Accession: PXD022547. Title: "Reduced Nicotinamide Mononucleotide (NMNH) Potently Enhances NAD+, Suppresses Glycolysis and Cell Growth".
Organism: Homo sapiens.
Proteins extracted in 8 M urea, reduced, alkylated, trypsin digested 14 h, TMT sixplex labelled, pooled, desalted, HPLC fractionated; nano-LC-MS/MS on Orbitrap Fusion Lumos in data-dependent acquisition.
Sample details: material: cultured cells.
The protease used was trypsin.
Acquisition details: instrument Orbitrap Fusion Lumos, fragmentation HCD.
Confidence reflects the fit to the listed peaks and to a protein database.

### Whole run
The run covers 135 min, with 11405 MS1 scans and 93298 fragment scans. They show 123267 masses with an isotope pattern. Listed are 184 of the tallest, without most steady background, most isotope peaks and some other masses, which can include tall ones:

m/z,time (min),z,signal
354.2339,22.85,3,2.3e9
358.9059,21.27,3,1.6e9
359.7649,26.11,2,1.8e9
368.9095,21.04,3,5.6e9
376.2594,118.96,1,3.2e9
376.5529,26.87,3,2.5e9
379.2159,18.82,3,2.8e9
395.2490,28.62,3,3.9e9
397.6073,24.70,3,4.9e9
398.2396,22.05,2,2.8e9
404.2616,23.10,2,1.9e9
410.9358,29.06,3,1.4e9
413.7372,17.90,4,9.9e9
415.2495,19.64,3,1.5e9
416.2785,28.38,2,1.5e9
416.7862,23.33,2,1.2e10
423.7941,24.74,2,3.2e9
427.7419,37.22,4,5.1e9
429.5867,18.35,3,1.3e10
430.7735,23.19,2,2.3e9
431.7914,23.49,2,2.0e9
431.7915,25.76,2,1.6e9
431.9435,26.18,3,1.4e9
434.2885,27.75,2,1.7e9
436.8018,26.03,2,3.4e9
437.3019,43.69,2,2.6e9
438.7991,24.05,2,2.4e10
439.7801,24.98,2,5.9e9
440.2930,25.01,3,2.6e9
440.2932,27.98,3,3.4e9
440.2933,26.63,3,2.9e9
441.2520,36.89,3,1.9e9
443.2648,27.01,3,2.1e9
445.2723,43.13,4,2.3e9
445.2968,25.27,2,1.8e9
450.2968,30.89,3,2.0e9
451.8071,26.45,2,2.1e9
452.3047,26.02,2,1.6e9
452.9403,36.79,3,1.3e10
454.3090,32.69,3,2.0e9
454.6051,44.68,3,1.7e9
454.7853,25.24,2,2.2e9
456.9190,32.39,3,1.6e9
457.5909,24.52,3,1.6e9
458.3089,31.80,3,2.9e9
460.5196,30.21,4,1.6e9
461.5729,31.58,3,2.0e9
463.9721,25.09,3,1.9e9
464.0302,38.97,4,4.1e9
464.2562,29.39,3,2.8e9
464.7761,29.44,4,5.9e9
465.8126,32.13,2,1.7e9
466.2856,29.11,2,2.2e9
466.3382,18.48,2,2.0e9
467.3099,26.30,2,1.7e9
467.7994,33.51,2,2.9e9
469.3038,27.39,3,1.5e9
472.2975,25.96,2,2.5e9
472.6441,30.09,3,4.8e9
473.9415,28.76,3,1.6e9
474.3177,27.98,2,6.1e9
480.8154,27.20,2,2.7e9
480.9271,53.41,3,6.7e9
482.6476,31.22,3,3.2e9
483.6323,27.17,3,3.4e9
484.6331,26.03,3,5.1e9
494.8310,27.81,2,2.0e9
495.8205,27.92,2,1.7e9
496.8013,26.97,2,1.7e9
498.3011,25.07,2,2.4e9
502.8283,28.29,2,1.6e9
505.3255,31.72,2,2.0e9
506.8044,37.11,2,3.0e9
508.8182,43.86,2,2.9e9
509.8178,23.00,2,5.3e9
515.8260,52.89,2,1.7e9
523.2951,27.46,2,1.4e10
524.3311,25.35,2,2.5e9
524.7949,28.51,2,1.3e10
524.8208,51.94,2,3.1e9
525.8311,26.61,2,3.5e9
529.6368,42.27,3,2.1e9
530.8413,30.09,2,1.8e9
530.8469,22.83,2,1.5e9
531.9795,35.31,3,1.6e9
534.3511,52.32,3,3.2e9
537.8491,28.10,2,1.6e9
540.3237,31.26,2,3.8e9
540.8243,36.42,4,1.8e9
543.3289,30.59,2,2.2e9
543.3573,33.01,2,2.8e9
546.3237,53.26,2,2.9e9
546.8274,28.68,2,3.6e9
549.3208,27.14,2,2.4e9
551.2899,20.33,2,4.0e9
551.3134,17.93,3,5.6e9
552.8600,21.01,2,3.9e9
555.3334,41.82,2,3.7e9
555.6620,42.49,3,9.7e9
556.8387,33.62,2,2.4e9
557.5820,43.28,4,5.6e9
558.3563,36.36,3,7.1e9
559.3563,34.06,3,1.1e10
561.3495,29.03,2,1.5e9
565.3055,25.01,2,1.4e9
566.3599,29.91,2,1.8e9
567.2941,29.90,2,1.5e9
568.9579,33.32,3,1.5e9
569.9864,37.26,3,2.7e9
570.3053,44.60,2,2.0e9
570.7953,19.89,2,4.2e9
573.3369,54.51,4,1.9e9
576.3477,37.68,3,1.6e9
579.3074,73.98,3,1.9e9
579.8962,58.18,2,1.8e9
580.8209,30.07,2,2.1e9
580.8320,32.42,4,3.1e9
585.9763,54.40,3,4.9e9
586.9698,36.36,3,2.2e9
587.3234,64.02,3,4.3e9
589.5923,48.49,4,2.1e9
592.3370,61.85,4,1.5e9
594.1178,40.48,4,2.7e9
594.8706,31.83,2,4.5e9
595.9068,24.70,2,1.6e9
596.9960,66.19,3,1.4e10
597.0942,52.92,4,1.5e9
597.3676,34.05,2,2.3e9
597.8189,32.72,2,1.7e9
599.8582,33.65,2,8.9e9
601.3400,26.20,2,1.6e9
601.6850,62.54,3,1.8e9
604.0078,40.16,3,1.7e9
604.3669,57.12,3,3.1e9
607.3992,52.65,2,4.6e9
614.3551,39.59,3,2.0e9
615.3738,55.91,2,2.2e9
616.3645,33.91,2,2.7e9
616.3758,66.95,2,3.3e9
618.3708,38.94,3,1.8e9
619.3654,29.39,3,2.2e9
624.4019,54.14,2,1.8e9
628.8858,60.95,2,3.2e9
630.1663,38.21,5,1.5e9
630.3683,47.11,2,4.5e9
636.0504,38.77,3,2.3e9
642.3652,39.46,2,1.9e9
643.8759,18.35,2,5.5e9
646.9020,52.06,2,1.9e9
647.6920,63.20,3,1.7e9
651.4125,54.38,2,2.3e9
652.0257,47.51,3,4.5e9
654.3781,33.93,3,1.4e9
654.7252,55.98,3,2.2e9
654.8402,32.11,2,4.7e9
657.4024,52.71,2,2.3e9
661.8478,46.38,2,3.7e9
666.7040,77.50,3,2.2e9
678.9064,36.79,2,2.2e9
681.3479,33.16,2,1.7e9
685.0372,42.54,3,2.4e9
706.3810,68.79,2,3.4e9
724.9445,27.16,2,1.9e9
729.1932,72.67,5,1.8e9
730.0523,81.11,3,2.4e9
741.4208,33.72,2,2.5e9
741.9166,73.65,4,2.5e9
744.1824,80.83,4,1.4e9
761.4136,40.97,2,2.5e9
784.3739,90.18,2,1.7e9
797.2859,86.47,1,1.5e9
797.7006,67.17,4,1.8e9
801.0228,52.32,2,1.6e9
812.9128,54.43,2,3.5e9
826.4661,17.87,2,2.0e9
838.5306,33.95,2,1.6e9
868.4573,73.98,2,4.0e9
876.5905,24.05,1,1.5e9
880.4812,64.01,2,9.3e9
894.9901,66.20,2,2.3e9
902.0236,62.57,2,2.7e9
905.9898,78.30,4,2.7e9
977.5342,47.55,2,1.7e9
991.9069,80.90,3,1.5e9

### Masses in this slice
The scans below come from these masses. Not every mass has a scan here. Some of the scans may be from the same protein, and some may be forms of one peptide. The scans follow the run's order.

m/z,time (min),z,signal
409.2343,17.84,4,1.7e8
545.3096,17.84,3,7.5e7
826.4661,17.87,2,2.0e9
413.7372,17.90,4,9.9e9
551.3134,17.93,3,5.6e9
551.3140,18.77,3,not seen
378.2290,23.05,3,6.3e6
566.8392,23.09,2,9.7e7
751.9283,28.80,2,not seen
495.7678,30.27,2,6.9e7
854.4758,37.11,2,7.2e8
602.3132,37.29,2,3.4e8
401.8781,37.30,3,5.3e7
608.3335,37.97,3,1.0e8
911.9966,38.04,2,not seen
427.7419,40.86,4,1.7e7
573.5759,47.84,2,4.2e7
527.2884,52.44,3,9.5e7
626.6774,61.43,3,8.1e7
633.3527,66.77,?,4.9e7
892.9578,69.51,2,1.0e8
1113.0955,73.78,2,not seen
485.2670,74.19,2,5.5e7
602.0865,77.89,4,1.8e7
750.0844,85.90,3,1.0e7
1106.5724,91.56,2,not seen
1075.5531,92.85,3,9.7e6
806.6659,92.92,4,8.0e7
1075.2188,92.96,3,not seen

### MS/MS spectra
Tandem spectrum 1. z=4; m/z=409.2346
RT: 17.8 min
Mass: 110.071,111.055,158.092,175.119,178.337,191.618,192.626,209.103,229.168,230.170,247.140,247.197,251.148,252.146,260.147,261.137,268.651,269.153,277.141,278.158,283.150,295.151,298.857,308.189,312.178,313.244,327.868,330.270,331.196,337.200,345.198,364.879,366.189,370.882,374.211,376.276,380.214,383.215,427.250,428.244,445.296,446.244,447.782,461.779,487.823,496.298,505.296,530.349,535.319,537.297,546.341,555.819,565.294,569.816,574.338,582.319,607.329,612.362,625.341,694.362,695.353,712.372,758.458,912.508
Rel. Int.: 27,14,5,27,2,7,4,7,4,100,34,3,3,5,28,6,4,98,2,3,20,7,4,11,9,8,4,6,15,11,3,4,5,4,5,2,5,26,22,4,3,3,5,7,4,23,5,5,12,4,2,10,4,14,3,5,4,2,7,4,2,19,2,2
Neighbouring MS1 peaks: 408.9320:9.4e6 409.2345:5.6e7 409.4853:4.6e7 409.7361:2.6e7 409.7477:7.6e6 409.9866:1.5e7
Best match: (tmt)-DT(-h2o)HK(tmt)SEIAHR (possible); or (tmt)-D(-h2o)THK(tmt)SEIAHR (unlikely)
The peaks do not settle the modification site.
From: Albumin (ALB, P02769, Bos taurus), a common contaminant, if the peptide is right
Identified fragments (first sequence): imm. H (110.071); y1-NH3 (158.092); y1 (175.119); intact tag (230.170); b3++ (283.150); y2-NH3 (295.151); b4+++ (308.189); y2 (312.178); b5+++ (337.200); b1 (345.198); y3-NH3 (366.189); b6+++ (380.214); y3 (383.215); b4++ (461.779); y4 (496.298); b5++ (505.296); y7++ (535.319); a3 (537.297); b3 (565.294); b6++ (569.816); internal K(tmt)SE (574.338); y5-H2O (607.329); y5 (625.341); y6-H2O (694.362); y6-NH3 (695.353); y6 (712.372)

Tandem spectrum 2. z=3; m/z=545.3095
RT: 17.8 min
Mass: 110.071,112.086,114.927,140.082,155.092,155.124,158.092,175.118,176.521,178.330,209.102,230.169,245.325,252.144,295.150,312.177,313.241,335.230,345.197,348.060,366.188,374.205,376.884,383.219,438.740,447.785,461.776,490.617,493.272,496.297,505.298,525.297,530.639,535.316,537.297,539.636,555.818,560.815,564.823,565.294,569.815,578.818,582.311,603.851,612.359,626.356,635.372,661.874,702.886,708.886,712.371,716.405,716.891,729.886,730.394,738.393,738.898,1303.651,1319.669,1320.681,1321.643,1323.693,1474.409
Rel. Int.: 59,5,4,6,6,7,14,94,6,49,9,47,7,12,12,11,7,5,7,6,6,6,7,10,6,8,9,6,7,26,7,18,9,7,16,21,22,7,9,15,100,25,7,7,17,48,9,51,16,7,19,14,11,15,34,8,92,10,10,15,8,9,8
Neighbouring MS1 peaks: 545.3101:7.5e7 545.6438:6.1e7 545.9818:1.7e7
Best match: (tmt)-DT(-h2o)HK(tmt)SEIAHR (likely); or (tmt)-D(-h2o)THK(tmt)SEIAHR (unlikely)
The peaks do not settle the modification site.
From: Albumin (ALB, P02769, Bos taurus), a common contaminant
Identified fragments (first sequence): imm. H (110.071); imm. R-NH3 (112.086); y1-NH3 (158.092); y1 (175.118); internal AH (209.102); intact tag (230.169); y2-NH3 (295.150); y2 (312.177); b1 (345.197); y3-NH3 (366.188); y3 (383.219); b4++ (461.776); y4 (496.297); b5++ (505.298); y7++ (535.316); a3 (537.297); p-NH3+++ (539.636); b6-H2O++ (560.815); b3 (565.294); b6++ (569.815); y8++ (603.851); b7++ (626.356); b8++ (661.874); y6 (712.371); b9++ (730.394)

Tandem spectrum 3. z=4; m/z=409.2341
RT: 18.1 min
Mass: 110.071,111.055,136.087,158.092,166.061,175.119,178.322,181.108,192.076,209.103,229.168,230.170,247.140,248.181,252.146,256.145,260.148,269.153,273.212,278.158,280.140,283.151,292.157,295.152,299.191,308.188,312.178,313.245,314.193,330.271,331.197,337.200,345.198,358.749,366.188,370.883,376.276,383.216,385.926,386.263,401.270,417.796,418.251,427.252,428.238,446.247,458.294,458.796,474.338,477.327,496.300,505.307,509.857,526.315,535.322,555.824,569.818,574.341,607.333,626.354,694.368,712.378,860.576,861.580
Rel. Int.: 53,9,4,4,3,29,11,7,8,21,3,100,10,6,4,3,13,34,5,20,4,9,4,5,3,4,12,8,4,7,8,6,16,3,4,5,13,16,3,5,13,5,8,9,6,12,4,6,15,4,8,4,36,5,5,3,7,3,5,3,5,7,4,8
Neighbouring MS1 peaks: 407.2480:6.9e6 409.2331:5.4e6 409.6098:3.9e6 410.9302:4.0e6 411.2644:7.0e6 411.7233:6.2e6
Best match: unassigned

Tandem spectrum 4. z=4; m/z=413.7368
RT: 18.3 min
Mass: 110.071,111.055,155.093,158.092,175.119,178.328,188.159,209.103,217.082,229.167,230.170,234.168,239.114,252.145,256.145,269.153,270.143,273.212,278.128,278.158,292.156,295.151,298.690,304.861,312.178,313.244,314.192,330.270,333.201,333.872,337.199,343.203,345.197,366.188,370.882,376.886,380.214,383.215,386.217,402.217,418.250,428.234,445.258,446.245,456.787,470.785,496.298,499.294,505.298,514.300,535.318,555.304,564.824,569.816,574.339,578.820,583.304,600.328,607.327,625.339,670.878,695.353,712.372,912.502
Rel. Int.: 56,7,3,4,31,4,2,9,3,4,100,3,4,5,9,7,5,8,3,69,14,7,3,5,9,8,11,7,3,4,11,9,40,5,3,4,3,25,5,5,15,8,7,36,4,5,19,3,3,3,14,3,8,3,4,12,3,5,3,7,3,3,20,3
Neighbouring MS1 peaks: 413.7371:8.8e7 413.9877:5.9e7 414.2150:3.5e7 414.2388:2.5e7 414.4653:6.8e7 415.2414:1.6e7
Best match: (tmt)-DTHK(tmt)SEIAHR (confident)
From: Albumin (ALB, P02769, Bos taurus), a common contaminant
Identified fragments: imm. H (110.071); y1-NH3 (158.092); y1 (175.119); internal AH (209.103); internal SE (217.082); intact tag (230.170); internal TH (239.114); b3++ (292.156); y2-NH3 (295.151); y2 (312.178); b4+++ (314.192); b5+++ (343.203); b1 (345.197); y3-NH3 (366.188); y3 (383.215); b6+++ (386.217); a2 (418.250); b2-H2O (428.234); b2 (446.245); b4++ (470.785); y4 (496.298); b5-H2O++ (505.298); b5++ (514.300); y7++ (535.318); a3 (555.304); b6-H2O++ (569.816); internal K(tmt)SE (574.339); b6++ (578.820); b3 (583.304); y5-H2O (607.327); y5 (625.339); b8++ (670.878); y6-NH3 (695.353); y6 (712.372)

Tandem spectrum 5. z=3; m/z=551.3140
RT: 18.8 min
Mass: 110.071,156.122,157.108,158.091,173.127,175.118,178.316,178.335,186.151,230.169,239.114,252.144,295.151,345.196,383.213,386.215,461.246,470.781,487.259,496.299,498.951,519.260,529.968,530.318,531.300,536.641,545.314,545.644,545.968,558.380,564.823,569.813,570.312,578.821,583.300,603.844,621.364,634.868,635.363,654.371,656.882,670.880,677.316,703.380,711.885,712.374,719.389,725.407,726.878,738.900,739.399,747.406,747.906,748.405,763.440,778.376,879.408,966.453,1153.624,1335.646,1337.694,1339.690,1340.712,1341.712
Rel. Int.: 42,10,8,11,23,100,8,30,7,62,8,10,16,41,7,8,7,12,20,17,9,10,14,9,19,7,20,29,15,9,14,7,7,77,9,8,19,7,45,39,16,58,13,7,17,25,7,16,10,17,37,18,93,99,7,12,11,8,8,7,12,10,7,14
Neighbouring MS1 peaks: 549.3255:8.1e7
Same neutral mass as scan 4, at another charge and at about the same time. Shared peaks include scan 4's b3, b4++, b6++, b8++, y1, y3, y4 and y6.
Best match: (tmt)-DTHK(tmt)SEIAHR (confident)
From: Albumin (ALB, P02769, Bos taurus), a common contaminant
Identified fragments: imm. H (110.071); y1-H2O (157.108); y1-NH3 (158.091); y1 (175.118); intact tag (230.169); internal TH (239.114); y2-NH3 (295.151); b1 (345.196); y3 (383.213); b4++ (470.781); y4 (496.299); p-H2O+++ (545.314); p-NH3+++ (545.644); b6-H2O++ (569.813); b6-NH3++ (570.312); b6++ (578.821); b3 (583.300); y8++ (603.844); b7++ (635.363); y9++ (654.371); b8++ (670.880); y6 (712.374); b9++ (739.399)

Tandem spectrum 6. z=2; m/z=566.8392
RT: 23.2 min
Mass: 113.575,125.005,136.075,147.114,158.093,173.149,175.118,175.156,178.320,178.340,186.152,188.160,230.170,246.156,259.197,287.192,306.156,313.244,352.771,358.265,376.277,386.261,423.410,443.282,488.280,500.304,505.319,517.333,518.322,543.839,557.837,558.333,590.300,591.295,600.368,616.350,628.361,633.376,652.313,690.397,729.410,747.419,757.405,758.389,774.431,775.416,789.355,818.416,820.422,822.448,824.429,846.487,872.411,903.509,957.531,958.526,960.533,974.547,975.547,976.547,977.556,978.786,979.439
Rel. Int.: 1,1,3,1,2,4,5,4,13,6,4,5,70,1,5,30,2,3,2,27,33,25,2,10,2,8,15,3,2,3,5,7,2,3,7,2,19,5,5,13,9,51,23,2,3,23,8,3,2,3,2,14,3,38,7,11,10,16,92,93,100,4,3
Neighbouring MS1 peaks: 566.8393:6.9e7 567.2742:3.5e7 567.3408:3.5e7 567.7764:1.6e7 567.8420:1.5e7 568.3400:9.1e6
Best match: (tmt)-GVGGQEK(tmt) (confident)
From: Bystin (BYSL, Q13895)
Identified fragments: intact tag (230.170); a1 (259.197); b1 (287.192); a2 (358.265); y1 (376.277); b2 (386.261); b3 (443.282); b4 (500.304); y2 (505.319); p-H2O++ (557.837); p-H2O++ iso1 (558.333); a5 (600.368); y3-NH3 (616.350); b5 (628.361); y3 (633.376); y4 (690.397); y5-H2O (729.410); y5 (747.419); b6 (757.405); y6 (846.487)

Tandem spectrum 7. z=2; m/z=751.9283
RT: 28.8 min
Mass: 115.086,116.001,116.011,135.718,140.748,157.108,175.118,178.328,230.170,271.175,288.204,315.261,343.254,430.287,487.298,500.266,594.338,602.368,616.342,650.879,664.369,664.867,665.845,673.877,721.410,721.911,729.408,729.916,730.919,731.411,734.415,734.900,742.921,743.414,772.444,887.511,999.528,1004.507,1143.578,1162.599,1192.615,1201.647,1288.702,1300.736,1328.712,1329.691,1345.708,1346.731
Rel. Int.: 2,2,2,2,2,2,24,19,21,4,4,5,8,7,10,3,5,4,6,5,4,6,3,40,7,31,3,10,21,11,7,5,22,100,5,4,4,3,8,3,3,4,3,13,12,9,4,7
Best match: (tmt)-LSTAEREQALR (confident)
From: Coiled-coil domain-containing protein 22 (CCDC22, O60826)
Identified fragments: y1-H2O (157.108); y1 (175.118); intact tag (230.170); y2-NH3 (271.175); y2 (288.204); a1 (315.261); b1 (343.254); b2 (430.287); y4 (487.298); b7-NH3++ (500.266); b4 (602.368); y5 (616.342); b10++ (664.867); b5 (731.411); p-H2O++ (742.921); p-NH3++ (743.414); y6 (772.444); b6 (887.511); b7-NH3 (999.528); y10-NH3 (1143.578); a10 (1300.736); b10 (1328.712)

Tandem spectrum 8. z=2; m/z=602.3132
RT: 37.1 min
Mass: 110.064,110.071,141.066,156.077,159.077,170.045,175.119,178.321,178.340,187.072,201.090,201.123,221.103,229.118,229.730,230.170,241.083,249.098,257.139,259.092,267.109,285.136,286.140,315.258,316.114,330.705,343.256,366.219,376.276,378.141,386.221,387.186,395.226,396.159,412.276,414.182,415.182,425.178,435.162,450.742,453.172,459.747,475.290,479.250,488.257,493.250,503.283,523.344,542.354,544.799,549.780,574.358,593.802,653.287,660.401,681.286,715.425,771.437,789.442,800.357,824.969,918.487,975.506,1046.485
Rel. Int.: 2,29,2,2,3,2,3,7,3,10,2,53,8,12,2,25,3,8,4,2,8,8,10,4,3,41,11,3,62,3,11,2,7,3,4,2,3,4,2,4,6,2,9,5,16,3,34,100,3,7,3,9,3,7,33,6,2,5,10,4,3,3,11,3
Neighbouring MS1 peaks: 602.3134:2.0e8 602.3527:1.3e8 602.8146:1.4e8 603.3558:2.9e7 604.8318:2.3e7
Best match: DLGEEHFK(tmt) (confident)
From: Albumin (ALB, P02769, Bos taurus), a common contaminant
Identified fragments: imm. H (110.071); internal GE-CO (159.077); internal GE (187.072); a2 (201.123); b2 (229.118); intact tag (230.170); internal EE-H2O (241.083); internal EH-H2O (249.098); internal HF-CO (257.139); internal EE (259.092); internal EH (267.109); internal HF (285.136); b3 (286.140); internal GEE (316.114); y1 (376.276); y4-H2O++ (386.221); a4 (387.186); y4++ (395.226); b4 (415.182); y5-H2O++ (450.742); internal GEEH (453.172); y5++ (459.747); y6-H2O++ (479.250); y6++ (488.257); y2 (523.344); y7++ (544.799); p-NH3++ (593.802); a6 (653.287); y3 (660.401); b6 (681.286); y4-H2O (771.437); y4 (789.442); y5 (918.487); y6 (975.506)

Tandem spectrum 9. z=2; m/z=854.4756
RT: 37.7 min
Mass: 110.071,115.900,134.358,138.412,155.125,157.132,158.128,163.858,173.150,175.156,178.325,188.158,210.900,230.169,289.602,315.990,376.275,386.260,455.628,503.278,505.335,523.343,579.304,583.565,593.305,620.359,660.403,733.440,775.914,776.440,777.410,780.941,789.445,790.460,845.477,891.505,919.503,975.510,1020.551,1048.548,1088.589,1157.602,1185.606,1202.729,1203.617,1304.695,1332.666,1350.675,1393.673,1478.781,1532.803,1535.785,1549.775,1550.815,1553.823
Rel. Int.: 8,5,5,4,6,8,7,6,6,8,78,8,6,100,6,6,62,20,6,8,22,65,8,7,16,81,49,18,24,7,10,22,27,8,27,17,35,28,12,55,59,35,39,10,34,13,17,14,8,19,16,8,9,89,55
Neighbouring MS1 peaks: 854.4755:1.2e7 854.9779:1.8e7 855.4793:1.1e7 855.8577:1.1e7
Compared with scan 8, the neutral mass is about 504.32 Da heavier. Recurring here: scan 8's y1, y2, y3, y4 and y6. Moved by the same mass: that scan's b2 to 733.440 (b4 here), b3 to 790.460 (b5 here), b4 to 919.503 (b6 here), b6 to 1185.606 (b8 here).
Best match: FK(tmt)DLGEEHFK(tmt) (confident)
From: Albumin (ALB, P02769, Bos taurus), a common contaminant
Identified fragments: imm. H (110.071); intact tag (230.169); y1 (376.275); b2 (505.335); y2 (523.343); b8++ (593.305); b3 (620.359); y3 (660.403); b4 (733.440); y9++ (780.941); y4 (789.445); b5 (790.460); p-H2O++ (845.477); a6 (891.505); b6 (919.503); y6 (975.510); a7 (1020.551); b7 (1048.548); y7 (1088.589); b8 (1185.606); y8 (1203.617); b9 (1332.666)

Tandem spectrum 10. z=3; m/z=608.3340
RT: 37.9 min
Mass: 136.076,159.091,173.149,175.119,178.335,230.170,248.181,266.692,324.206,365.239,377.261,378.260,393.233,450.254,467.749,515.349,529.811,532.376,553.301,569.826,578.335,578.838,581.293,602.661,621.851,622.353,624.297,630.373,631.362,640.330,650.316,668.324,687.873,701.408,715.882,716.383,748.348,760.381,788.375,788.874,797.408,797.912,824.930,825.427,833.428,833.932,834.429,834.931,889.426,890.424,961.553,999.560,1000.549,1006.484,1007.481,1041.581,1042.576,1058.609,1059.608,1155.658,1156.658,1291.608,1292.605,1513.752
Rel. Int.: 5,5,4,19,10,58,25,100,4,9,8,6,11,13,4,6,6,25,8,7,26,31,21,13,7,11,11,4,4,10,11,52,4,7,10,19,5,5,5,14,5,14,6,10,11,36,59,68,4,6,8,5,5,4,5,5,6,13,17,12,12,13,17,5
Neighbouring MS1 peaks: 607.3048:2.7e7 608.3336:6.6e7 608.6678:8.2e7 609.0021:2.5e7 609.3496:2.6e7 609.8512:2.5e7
Best match: (tmt)-YGMSPPGSVADK(tmt)R (confident)
From: Large ribosomal subunit protein uL24m (MRPL24, Q96A35)
Identified fragments: imm. Y (136.076); y1 (175.119); intact tag (230.170); y2++ (266.692); y3++ (324.206); a1 (365.239); b1 (393.233); b2 (450.254); y2-NH3 (515.349); y8++ (529.811); y2 (532.376); a3 (553.301); y9-NH3++ (569.826); y9++ (578.335); y9++ iso1 (578.838); b3 (581.293); p-NH3+++ (602.661); y10++ (621.851); y10++ iso1 (622.353); y3-NH3 (630.373); a4 (640.330); b4-H2O (650.316); b4 (668.324); y4-NH3 (701.408); y12++ (715.882); b12++ (824.930); b12++ iso1 (825.427); y7 (961.553); b8 (1006.484); b8 iso1 (1007.481); y8-NH3 (1041.581); y8-NH3 iso1 (1042.576); y8 (1058.609); y8 iso1 (1059.608); y9 (1155.658); y9 iso1 (1156.658); b11 (1291.608); b11 iso1 (1292.605)

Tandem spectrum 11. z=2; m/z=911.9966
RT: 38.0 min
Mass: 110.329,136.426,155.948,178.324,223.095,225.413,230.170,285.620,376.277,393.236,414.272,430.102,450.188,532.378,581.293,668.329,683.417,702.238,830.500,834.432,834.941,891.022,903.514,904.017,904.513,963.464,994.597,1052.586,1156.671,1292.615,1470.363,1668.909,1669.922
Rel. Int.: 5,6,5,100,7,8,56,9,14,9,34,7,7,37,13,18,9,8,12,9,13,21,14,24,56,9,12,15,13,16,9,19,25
Same neutral mass as scan 10, in a different charge state and at about the same time. The peaks in common include scan 10's b1, b3, b4 and y2.
Best match: (tmt)-YGMSPPGSVADK(tmt)R (probable)
From: Large ribosomal subunit protein uL24m (MRPL24, Q96A35)
Identified fragments: intact tag (230.170); b1 (393.236); y2 (532.378); b3 (581.293); b4 (668.329)

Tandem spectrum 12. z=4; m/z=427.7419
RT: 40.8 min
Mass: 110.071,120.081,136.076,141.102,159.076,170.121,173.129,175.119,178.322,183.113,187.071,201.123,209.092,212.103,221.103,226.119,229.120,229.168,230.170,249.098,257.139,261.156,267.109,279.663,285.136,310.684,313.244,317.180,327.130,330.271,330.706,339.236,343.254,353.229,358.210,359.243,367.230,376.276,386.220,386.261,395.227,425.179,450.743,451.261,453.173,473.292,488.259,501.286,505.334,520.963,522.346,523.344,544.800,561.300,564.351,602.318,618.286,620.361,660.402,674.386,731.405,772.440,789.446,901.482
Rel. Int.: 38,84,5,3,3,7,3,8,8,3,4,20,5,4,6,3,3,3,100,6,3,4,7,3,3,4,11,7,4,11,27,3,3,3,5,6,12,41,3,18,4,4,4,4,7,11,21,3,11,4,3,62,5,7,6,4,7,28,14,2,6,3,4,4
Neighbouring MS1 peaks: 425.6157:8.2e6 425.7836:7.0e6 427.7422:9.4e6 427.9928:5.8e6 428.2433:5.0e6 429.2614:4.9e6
Same neutral mass as scan 9, in a different charge state, but 3 min later. Shared peaks include that scan's b2, b3, y1, y2, y3 and y4.
Best match: FK(tmt)DLGEEHFK(tmt) (confident)
From: Albumin (ALB, P02769, Bos taurus), a common contaminant
Identified fragments: imm. H (110.071); imm. F (120.081); internal GE-CO (159.076); internal GE (187.071); internal DL-CO (201.123); internal DL (229.120); intact tag (230.170); internal EH-H2O (249.098); internal HF-CO (257.139); internal EH (267.109); internal HF (285.136); b3++ (310.684); y3++ (330.706); b4++ (367.230); y1 (376.276); y4-H2O++ (386.220); y4++ (395.227); y5-H2O++ (450.743); internal GEEH (453.173); internal K(tmt)D (473.292); y6++ (488.259); b2 (505.334); y9+++ (520.963); y2 (523.344); y7++ (544.800); y8++ (602.318); b3 (620.361); y3 (660.402); y4 (789.446)

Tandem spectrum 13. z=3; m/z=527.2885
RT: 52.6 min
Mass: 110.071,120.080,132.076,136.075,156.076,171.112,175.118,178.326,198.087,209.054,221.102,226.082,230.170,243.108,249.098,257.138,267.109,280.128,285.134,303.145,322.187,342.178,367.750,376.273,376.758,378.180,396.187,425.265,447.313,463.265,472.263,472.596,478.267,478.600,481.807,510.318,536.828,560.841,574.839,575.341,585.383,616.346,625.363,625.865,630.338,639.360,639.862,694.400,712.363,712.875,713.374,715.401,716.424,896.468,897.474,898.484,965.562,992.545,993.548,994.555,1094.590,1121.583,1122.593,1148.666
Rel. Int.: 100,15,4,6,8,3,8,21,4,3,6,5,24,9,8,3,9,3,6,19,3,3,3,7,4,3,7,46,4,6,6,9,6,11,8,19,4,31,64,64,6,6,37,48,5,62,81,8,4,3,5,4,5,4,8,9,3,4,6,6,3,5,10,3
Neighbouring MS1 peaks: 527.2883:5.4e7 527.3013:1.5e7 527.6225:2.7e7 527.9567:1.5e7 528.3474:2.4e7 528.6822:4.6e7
Best match: (tmt)-FK(tmt)DLGEEHF (probable)
From: Albumin (ALB, P02769, Bos taurus), a common contaminant
Identified fragments: imm. H (110.071); imm. F (120.080); intact tag (230.170); y2-H2O (285.134); y2 (303.145); b2++ (367.750); b3++ (425.265); b4++ (481.807); b5++ (510.318); b6++ (574.839); b6++ iso1 (575.341); b7++ (639.360); b7++ iso1 (639.862); b6 (1148.666)

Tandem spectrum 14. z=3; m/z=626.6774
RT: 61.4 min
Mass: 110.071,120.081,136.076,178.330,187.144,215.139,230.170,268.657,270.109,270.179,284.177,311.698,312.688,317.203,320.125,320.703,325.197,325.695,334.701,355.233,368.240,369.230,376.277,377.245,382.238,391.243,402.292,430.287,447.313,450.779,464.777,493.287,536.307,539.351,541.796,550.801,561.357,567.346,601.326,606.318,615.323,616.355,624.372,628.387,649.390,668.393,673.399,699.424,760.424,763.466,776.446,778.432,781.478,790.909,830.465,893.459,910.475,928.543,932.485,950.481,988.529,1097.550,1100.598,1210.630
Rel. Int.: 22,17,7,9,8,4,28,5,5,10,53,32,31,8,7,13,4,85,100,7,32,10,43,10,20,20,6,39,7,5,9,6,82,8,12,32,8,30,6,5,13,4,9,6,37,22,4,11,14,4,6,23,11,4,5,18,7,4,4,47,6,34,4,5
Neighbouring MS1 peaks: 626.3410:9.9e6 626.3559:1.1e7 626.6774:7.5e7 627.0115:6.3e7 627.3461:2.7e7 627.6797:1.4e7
Best match: (tmt)-SLHTLFGDELC(cam)K(tmt) (confident)
From: Albumin (ALB, P02769, Bos taurus), a common contaminant
Identified fragments: imm. H (110.071); imm. F (120.081); internal TL-CO (187.144); internal TL (215.139); intact tag (230.170); y2++ (268.657); b3++ (284.177); b1 (317.203); internal FGD (320.125); y3++ (325.197); b4-H2O++ (325.695); b4++ (334.701); y1 (376.277); b5-H2O++ (382.238); b5++ (391.243); a2 (402.292); b2 (430.287); b6++ (464.777); b7++ (493.287); y2 (536.307); a3 (539.351); b8-H2O++ (541.796); b8++ (550.801); b3 (567.346); b9-H2O++ (606.318); b9++ (615.323); y3 (649.390); b4 (668.393); y4-H2O (760.424); b5-H2O (763.466); y4 (778.432); b5 (781.478); y5 (893.459); b6 (928.543); y6 (950.481); y7 (1097.550); b8 (1100.598); y8 (1210.630)

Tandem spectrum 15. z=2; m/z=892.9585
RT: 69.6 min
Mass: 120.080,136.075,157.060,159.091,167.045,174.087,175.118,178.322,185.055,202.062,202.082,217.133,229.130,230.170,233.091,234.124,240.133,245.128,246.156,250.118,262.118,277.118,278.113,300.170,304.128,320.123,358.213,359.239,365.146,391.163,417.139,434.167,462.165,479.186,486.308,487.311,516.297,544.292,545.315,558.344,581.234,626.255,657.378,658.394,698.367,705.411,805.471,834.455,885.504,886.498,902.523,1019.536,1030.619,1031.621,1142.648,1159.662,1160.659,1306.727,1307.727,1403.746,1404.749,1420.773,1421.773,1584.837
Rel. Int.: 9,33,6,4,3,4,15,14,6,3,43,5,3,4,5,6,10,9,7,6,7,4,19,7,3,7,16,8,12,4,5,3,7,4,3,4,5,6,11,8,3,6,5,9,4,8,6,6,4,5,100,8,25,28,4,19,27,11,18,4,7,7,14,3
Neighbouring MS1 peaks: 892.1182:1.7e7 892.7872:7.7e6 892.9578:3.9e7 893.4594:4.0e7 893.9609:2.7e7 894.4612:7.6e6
Best match: unidentified

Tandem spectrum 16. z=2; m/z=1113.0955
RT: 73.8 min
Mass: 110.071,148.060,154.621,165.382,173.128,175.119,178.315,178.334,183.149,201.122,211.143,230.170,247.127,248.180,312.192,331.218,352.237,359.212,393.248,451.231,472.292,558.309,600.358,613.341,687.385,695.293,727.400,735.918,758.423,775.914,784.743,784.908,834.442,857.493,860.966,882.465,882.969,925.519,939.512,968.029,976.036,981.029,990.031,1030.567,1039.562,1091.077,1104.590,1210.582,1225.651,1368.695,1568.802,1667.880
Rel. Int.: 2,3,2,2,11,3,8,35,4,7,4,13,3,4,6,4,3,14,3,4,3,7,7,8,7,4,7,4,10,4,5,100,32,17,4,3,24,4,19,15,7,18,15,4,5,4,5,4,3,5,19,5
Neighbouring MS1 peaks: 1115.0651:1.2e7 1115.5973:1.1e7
Best match: (tmt)-ELQSAVPRDVEDVPITVE (confident)
From: Bystin (BYSL, Q13895)
Identified fragments: y1 (148.060); internal TV-CO (173.128); internal PI-CO (183.149); internal TV (201.122); internal PI (211.143); intact tag (230.170); y2 (247.127); internal PIT (312.192); a1 (331.218); b1 (359.212); b2 (472.292); y5 (558.309); b3 (600.358); b9++ (613.341); b4 (687.385); b11++ (727.400); b5 (758.423); b12-H2O++ (775.914); b12++ (784.908); b13++ (834.442); b6 (857.493); b14++ (882.969); b15++ (939.512); b16-H2O++ (981.029); b16++ (990.031); b17-H2O++ (1030.567); b17++ (1039.562); p-NH3++ (1104.590); y12 (1368.695); b12 (1568.802); b13 (1667.880)

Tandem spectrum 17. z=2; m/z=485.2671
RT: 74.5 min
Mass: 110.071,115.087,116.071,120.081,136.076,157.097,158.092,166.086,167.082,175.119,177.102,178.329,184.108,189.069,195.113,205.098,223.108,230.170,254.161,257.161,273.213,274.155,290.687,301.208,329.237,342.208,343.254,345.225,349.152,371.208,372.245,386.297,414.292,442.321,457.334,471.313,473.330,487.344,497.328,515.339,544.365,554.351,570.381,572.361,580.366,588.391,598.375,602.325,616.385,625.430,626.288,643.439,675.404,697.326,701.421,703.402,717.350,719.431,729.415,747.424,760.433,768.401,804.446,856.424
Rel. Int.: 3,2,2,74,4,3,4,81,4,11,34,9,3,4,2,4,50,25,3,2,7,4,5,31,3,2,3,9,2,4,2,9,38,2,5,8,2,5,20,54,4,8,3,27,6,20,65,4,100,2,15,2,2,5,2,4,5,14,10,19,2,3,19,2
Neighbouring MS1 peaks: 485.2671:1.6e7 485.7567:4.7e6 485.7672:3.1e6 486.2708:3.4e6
Best match: (tmt)-ALTTMGF (confident)
From: Sorcin (SRI, P30626)
Identified fragments: imm. F (120.081); y1 (166.086); internal MG (189.069); y2-H2O (205.098); y2 (223.108); intact tag (230.170); a1 (273.213); b1 (301.208); a2 (386.297); b2 (414.292); a3 (487.344); b3-H2O (497.328); b3 (515.339); a4 (588.391); b4-H2O (598.375); b4 (616.385); a5 (719.431); b5-H2O (729.415); b5 (747.424); b6 (804.446)

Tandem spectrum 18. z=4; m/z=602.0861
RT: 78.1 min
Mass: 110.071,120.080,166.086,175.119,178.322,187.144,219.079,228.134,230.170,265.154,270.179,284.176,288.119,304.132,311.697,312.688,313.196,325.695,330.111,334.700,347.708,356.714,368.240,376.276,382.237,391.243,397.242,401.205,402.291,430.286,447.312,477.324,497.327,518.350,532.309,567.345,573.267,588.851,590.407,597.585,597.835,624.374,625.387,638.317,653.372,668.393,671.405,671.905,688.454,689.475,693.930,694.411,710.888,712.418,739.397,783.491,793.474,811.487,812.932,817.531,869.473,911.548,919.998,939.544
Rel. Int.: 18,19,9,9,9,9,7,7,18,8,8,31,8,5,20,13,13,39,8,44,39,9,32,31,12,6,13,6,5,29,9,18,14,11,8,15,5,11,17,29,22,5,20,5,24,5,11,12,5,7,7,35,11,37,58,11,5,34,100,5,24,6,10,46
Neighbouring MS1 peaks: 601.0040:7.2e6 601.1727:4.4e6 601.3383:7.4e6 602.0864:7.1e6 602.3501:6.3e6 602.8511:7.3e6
Best match: no confident match

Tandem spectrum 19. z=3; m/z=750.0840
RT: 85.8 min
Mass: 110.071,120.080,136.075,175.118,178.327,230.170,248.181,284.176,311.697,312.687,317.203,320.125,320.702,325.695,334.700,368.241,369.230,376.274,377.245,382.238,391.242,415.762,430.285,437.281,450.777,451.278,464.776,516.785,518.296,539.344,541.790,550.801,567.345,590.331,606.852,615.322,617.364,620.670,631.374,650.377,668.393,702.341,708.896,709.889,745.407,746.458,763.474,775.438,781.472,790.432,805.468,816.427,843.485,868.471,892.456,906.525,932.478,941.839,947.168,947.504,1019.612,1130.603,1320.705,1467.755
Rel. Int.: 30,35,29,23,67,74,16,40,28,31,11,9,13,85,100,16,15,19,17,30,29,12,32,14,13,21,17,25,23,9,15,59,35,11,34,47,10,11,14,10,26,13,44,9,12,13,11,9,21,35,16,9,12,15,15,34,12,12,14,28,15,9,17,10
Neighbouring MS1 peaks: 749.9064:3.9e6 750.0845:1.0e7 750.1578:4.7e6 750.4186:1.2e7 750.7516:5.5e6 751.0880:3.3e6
Against scan 14, the neutral mass is about 370.22 Da heavier. Shared peaks include scan 14's b3++, b4, b4++, b5, b5++, b6++, b8++ and b9++. Shifted by that mass: scan 14's y2 to 906.525 (y6 here), y3 to 1019.612 (y7 here), y6 to 1320.705 (y10 here).
Best match: (tmt)-SLHTLFGDELC(cam)K(tmt)VASL (confident)
From: Albumin (ALB, P02769, Bos taurus), a common contaminant
Identified fragments: imm. H (110.071); imm. F (120.080); intact tag (230.170); b3++ (284.176); b1 (317.203); internal FGD (320.125); b4-H2O++ (325.695); b4++ (334.700); b5-H2O++ (382.238); b5++ (391.242); b2 (430.285); b6++ (464.776); internal C(cam)K(tmt) (518.296); b8-H2O++ (541.790); b8++ (550.801); b3 (567.345); b9++ (615.322); internal C(cam)K(tmt)V (617.364); b4-H2O (650.377); b4 (668.393); b5 (781.472); y6 (906.525); y7 (1019.612); y10 (1320.705)

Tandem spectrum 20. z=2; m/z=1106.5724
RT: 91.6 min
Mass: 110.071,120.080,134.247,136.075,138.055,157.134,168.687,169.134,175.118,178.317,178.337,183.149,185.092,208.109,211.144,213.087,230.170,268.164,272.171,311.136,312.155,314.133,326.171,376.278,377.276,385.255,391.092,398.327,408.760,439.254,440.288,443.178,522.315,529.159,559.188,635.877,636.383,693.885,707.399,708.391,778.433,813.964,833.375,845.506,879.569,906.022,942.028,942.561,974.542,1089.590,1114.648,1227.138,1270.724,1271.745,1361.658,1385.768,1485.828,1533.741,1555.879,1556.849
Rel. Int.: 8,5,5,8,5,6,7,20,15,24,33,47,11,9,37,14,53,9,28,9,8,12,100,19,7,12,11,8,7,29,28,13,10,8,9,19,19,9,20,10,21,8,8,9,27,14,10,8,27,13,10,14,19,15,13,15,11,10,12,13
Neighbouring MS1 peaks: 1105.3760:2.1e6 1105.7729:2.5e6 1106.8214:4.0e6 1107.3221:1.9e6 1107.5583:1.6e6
Best match: unidentified

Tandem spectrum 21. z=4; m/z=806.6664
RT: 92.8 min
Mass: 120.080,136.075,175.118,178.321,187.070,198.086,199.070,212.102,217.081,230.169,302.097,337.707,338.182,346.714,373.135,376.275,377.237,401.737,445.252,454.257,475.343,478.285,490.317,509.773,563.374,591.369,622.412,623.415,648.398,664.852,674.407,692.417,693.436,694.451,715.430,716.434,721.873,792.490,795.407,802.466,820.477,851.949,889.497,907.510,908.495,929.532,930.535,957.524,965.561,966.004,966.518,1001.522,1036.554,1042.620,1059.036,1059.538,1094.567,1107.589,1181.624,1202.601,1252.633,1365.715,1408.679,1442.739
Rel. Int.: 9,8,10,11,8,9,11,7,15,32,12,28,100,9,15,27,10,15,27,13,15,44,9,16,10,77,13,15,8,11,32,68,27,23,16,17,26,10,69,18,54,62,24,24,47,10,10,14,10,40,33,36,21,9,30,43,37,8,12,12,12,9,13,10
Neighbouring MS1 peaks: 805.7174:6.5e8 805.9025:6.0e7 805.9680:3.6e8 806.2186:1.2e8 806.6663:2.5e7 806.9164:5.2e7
Best match: (tmt)-FTLTQSEADADILFNFSHFK(tmt)DYR (confident)
From: Tubulin--tyrosine ligase-like protein 12 (TTLL12, Q14166)
Identified fragments: imm. F (120.080); imm. Y (136.075); y1 (175.118); internal AD (187.070); internal SE-H2O (199.070); internal SE (217.081); intact tag (230.169); internal DAD (302.097); y2 (338.182); internal ADAD (373.135); b1 (377.237); b2 (478.285); a3 (563.374); b3 (591.369); y8++ (664.852); b4-H2O (674.407); b4 (692.417); y9++ (721.873); y10++ (795.407); b5-H2O (802.466); b5 (820.477); y11++ (851.949); b6-H2O (889.497); b6 (907.510); y12++ (908.495); y13++ (966.004); y14++ (1001.522); b7 (1036.554); y15++ (1059.036); y15++ iso1 (1059.538); b8 (1107.589); y7 (1181.624); y18++ (1202.601); b11 (1408.679); y9 (1442.739)

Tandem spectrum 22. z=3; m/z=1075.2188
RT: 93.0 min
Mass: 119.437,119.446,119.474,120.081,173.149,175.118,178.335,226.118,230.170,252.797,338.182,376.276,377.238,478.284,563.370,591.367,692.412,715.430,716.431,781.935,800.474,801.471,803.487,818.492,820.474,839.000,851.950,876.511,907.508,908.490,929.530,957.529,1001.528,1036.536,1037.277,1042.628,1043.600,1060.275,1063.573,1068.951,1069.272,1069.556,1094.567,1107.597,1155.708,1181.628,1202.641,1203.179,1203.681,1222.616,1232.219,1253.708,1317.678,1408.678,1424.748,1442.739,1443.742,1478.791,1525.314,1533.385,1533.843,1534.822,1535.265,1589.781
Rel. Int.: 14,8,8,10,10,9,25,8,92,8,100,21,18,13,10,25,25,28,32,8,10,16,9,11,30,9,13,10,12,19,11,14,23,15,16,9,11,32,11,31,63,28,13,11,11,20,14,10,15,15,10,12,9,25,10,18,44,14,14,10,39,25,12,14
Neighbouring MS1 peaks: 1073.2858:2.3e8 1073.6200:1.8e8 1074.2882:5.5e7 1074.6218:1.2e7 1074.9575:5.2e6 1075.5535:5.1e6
The same neutral mass as scan 21, at another charge and at about the same time. The peaks in common include scan 21's b11, y1, y2, y7, y9, y11++, y12++ and y14++.
Best match: (tmt)-FTLTQSEADADILFNFSHFK(tmt)DYR (confident)
From: Tubulin--tyrosine ligase-like protein 12 (TTLL12, Q14166)
Identified fragments: imm. F (120.081); y1 (175.118); intact tag (230.170); y2 (338.182); b1 (377.238); b2 (478.284); a3 (563.370); b3 (591.367); b4 (692.412); b5 (820.474); y11++ (851.950); b6 (907.508); y12++ (908.490); y5 (957.529); y14++ (1001.528); b7 (1036.536); p-NH3+++ (1069.556); y16++ (1094.567); b8 (1107.597); y7 (1181.628); b9 (1222.616); b11 (1408.678); y9-H2O (1424.748); y9 (1442.739); b21++ (1443.742); y10 (1589.781)

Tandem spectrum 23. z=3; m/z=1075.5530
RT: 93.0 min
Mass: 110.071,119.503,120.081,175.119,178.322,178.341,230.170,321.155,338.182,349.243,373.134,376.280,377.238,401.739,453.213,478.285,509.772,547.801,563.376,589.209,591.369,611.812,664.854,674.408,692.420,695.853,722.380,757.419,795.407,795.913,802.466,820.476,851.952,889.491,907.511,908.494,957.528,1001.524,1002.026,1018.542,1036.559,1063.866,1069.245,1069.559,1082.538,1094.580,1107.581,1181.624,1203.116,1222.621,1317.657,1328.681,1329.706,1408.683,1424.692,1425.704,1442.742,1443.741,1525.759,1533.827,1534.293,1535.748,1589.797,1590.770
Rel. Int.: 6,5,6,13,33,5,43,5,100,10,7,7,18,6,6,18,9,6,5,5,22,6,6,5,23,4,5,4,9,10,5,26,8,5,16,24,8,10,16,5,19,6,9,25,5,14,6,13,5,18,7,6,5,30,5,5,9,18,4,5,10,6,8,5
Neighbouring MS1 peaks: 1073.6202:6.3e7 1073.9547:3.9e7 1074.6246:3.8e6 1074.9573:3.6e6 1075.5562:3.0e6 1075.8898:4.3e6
Best match: (tmt)-FTLTQSEADADILFNFSHFK(tmt)DYR via the M+1 peak (confident)
From: Tubulin--tyrosine ligase-like protein 12 (TTLL12, Q14166)
Identified fragments: imm. H (110.071); imm. F (120.081); y1 (175.119); intact tag (230.170); y2-NH3 (321.155); y2 (338.182); a1 (349.243); internal ADAD (373.134); b1 (377.238); y3 (453.213); b2 (478.285); y6++ (547.801); a3 (563.376); b3 (591.369); y8++ (664.854); b4-H2O (674.408); b4 (692.420); internal HFK(tmt)D (757.419); y10++ (795.407); y10++ iso1 (795.913); b5-H2O (802.466); b5 (820.476); y11++ (851.952); b6-H2O (889.491); b6 (907.511); y12++ (908.494); y5 (957.528); y14++ (1001.524); y14++ iso1 (1002.026); b7-H2O (1018.542); b7 (1036.559); p-NH3+++ (1069.559); y6 (1094.580); b8 (1107.581); y7 (1181.624); b9 (1222.621); y8 (1328.681); b11 (1408.683); y9-NH3 (1425.704); y9 (1442.742); b21++ (1443.741); y10 (1589.797)

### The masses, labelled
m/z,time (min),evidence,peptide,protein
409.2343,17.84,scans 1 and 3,(tmt)-DT(-h2o)HK(tmt)SEIAHR (uncertain),"ALB of Bos taurus, a contaminant, if the peptide is right"
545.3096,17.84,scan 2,(tmt)-DT(-h2o)HK(tmt)SEIAHR (site uncertain),"ALB of Bos taurus, a contaminant"
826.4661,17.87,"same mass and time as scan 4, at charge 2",(tmt)-DTHK(tmt)SEIAHR,"ALB of Bos taurus, a contaminant"
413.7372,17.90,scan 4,(tmt)-DTHK(tmt)SEIAHR,"ALB of Bos taurus, a contaminant"
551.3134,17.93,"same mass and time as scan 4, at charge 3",(tmt)-DTHK(tmt)SEIAHR,"ALB of Bos taurus, a contaminant"
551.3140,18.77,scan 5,(tmt)-DTHK(tmt)SEIAHR,"ALB of Bos taurus, a contaminant"
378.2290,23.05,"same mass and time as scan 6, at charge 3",(tmt)-GVGGQEK(tmt),BYSL
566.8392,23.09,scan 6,(tmt)-GVGGQEK(tmt),BYSL
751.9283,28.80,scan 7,(tmt)-LSTAEREQALR,CCDC22
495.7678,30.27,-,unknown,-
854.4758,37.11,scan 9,FK(tmt)DLGEEHFK(tmt),"ALB of Bos taurus, a contaminant"
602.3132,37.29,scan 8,DLGEEHFK(tmt),"ALB of Bos taurus, a contaminant"
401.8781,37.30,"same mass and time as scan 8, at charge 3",DLGEEHFK(tmt),"ALB of Bos taurus, a contaminant"
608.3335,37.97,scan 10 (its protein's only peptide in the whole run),(tmt)-YGMSPPGSVADK(tmt)R,MRPL24 (rests on one peptide)
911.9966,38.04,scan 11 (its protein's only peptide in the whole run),(tmt)-YGMSPPGSVADK(tmt)R,MRPL24 (rests on one peptide)
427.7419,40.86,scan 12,FK(tmt)DLGEEHFK(tmt),"ALB of Bos taurus, a contaminant"
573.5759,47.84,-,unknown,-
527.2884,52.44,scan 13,(tmt)-FK(tmt)DLGEEHF,"ALB of Bos taurus, a contaminant"
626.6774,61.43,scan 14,(tmt)-SLHTLFGDELC(cam)K(tmt),"ALB of Bos taurus, a contaminant"
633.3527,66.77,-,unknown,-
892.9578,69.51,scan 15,unknown,-
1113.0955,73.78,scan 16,(tmt)-ELQSAVPRDVEDVPITVE,BYSL
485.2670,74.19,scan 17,(tmt)-ALTTMGF,SRI
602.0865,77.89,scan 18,unknown,-
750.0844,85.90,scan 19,(tmt)-SLHTLFGDELC(cam)K(tmt)VASL,"ALB of Bos taurus, a contaminant"
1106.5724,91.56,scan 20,unknown,-
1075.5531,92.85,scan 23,(tmt)-FTLTQSEADADILFNFSHFK(tmt)DYR via the M+1 peak,TTLL12
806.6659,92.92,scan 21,(tmt)-FTLTQSEADADILFNFSHFK(tmt)DYR,TTLL12
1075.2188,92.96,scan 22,(tmt)-FTLTQSEADADILFNFSHFK(tmt)DYR,TTLL12

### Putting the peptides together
- Scans 2, 4, 5, 8, 9, 12, 13, 14 and 19: 6 peptides of Albumin (ALB, P02769, Bos taurus), a common contaminant. These scans cover residues 25-44 and 89-104 of its 607 residues. Scan 1 may belong here too.
- Scans 6 and 16: 2 peptides of Bystin (BYSL, Q13895). These scans cover residues 9-15 and 420-437 of its 437 residues.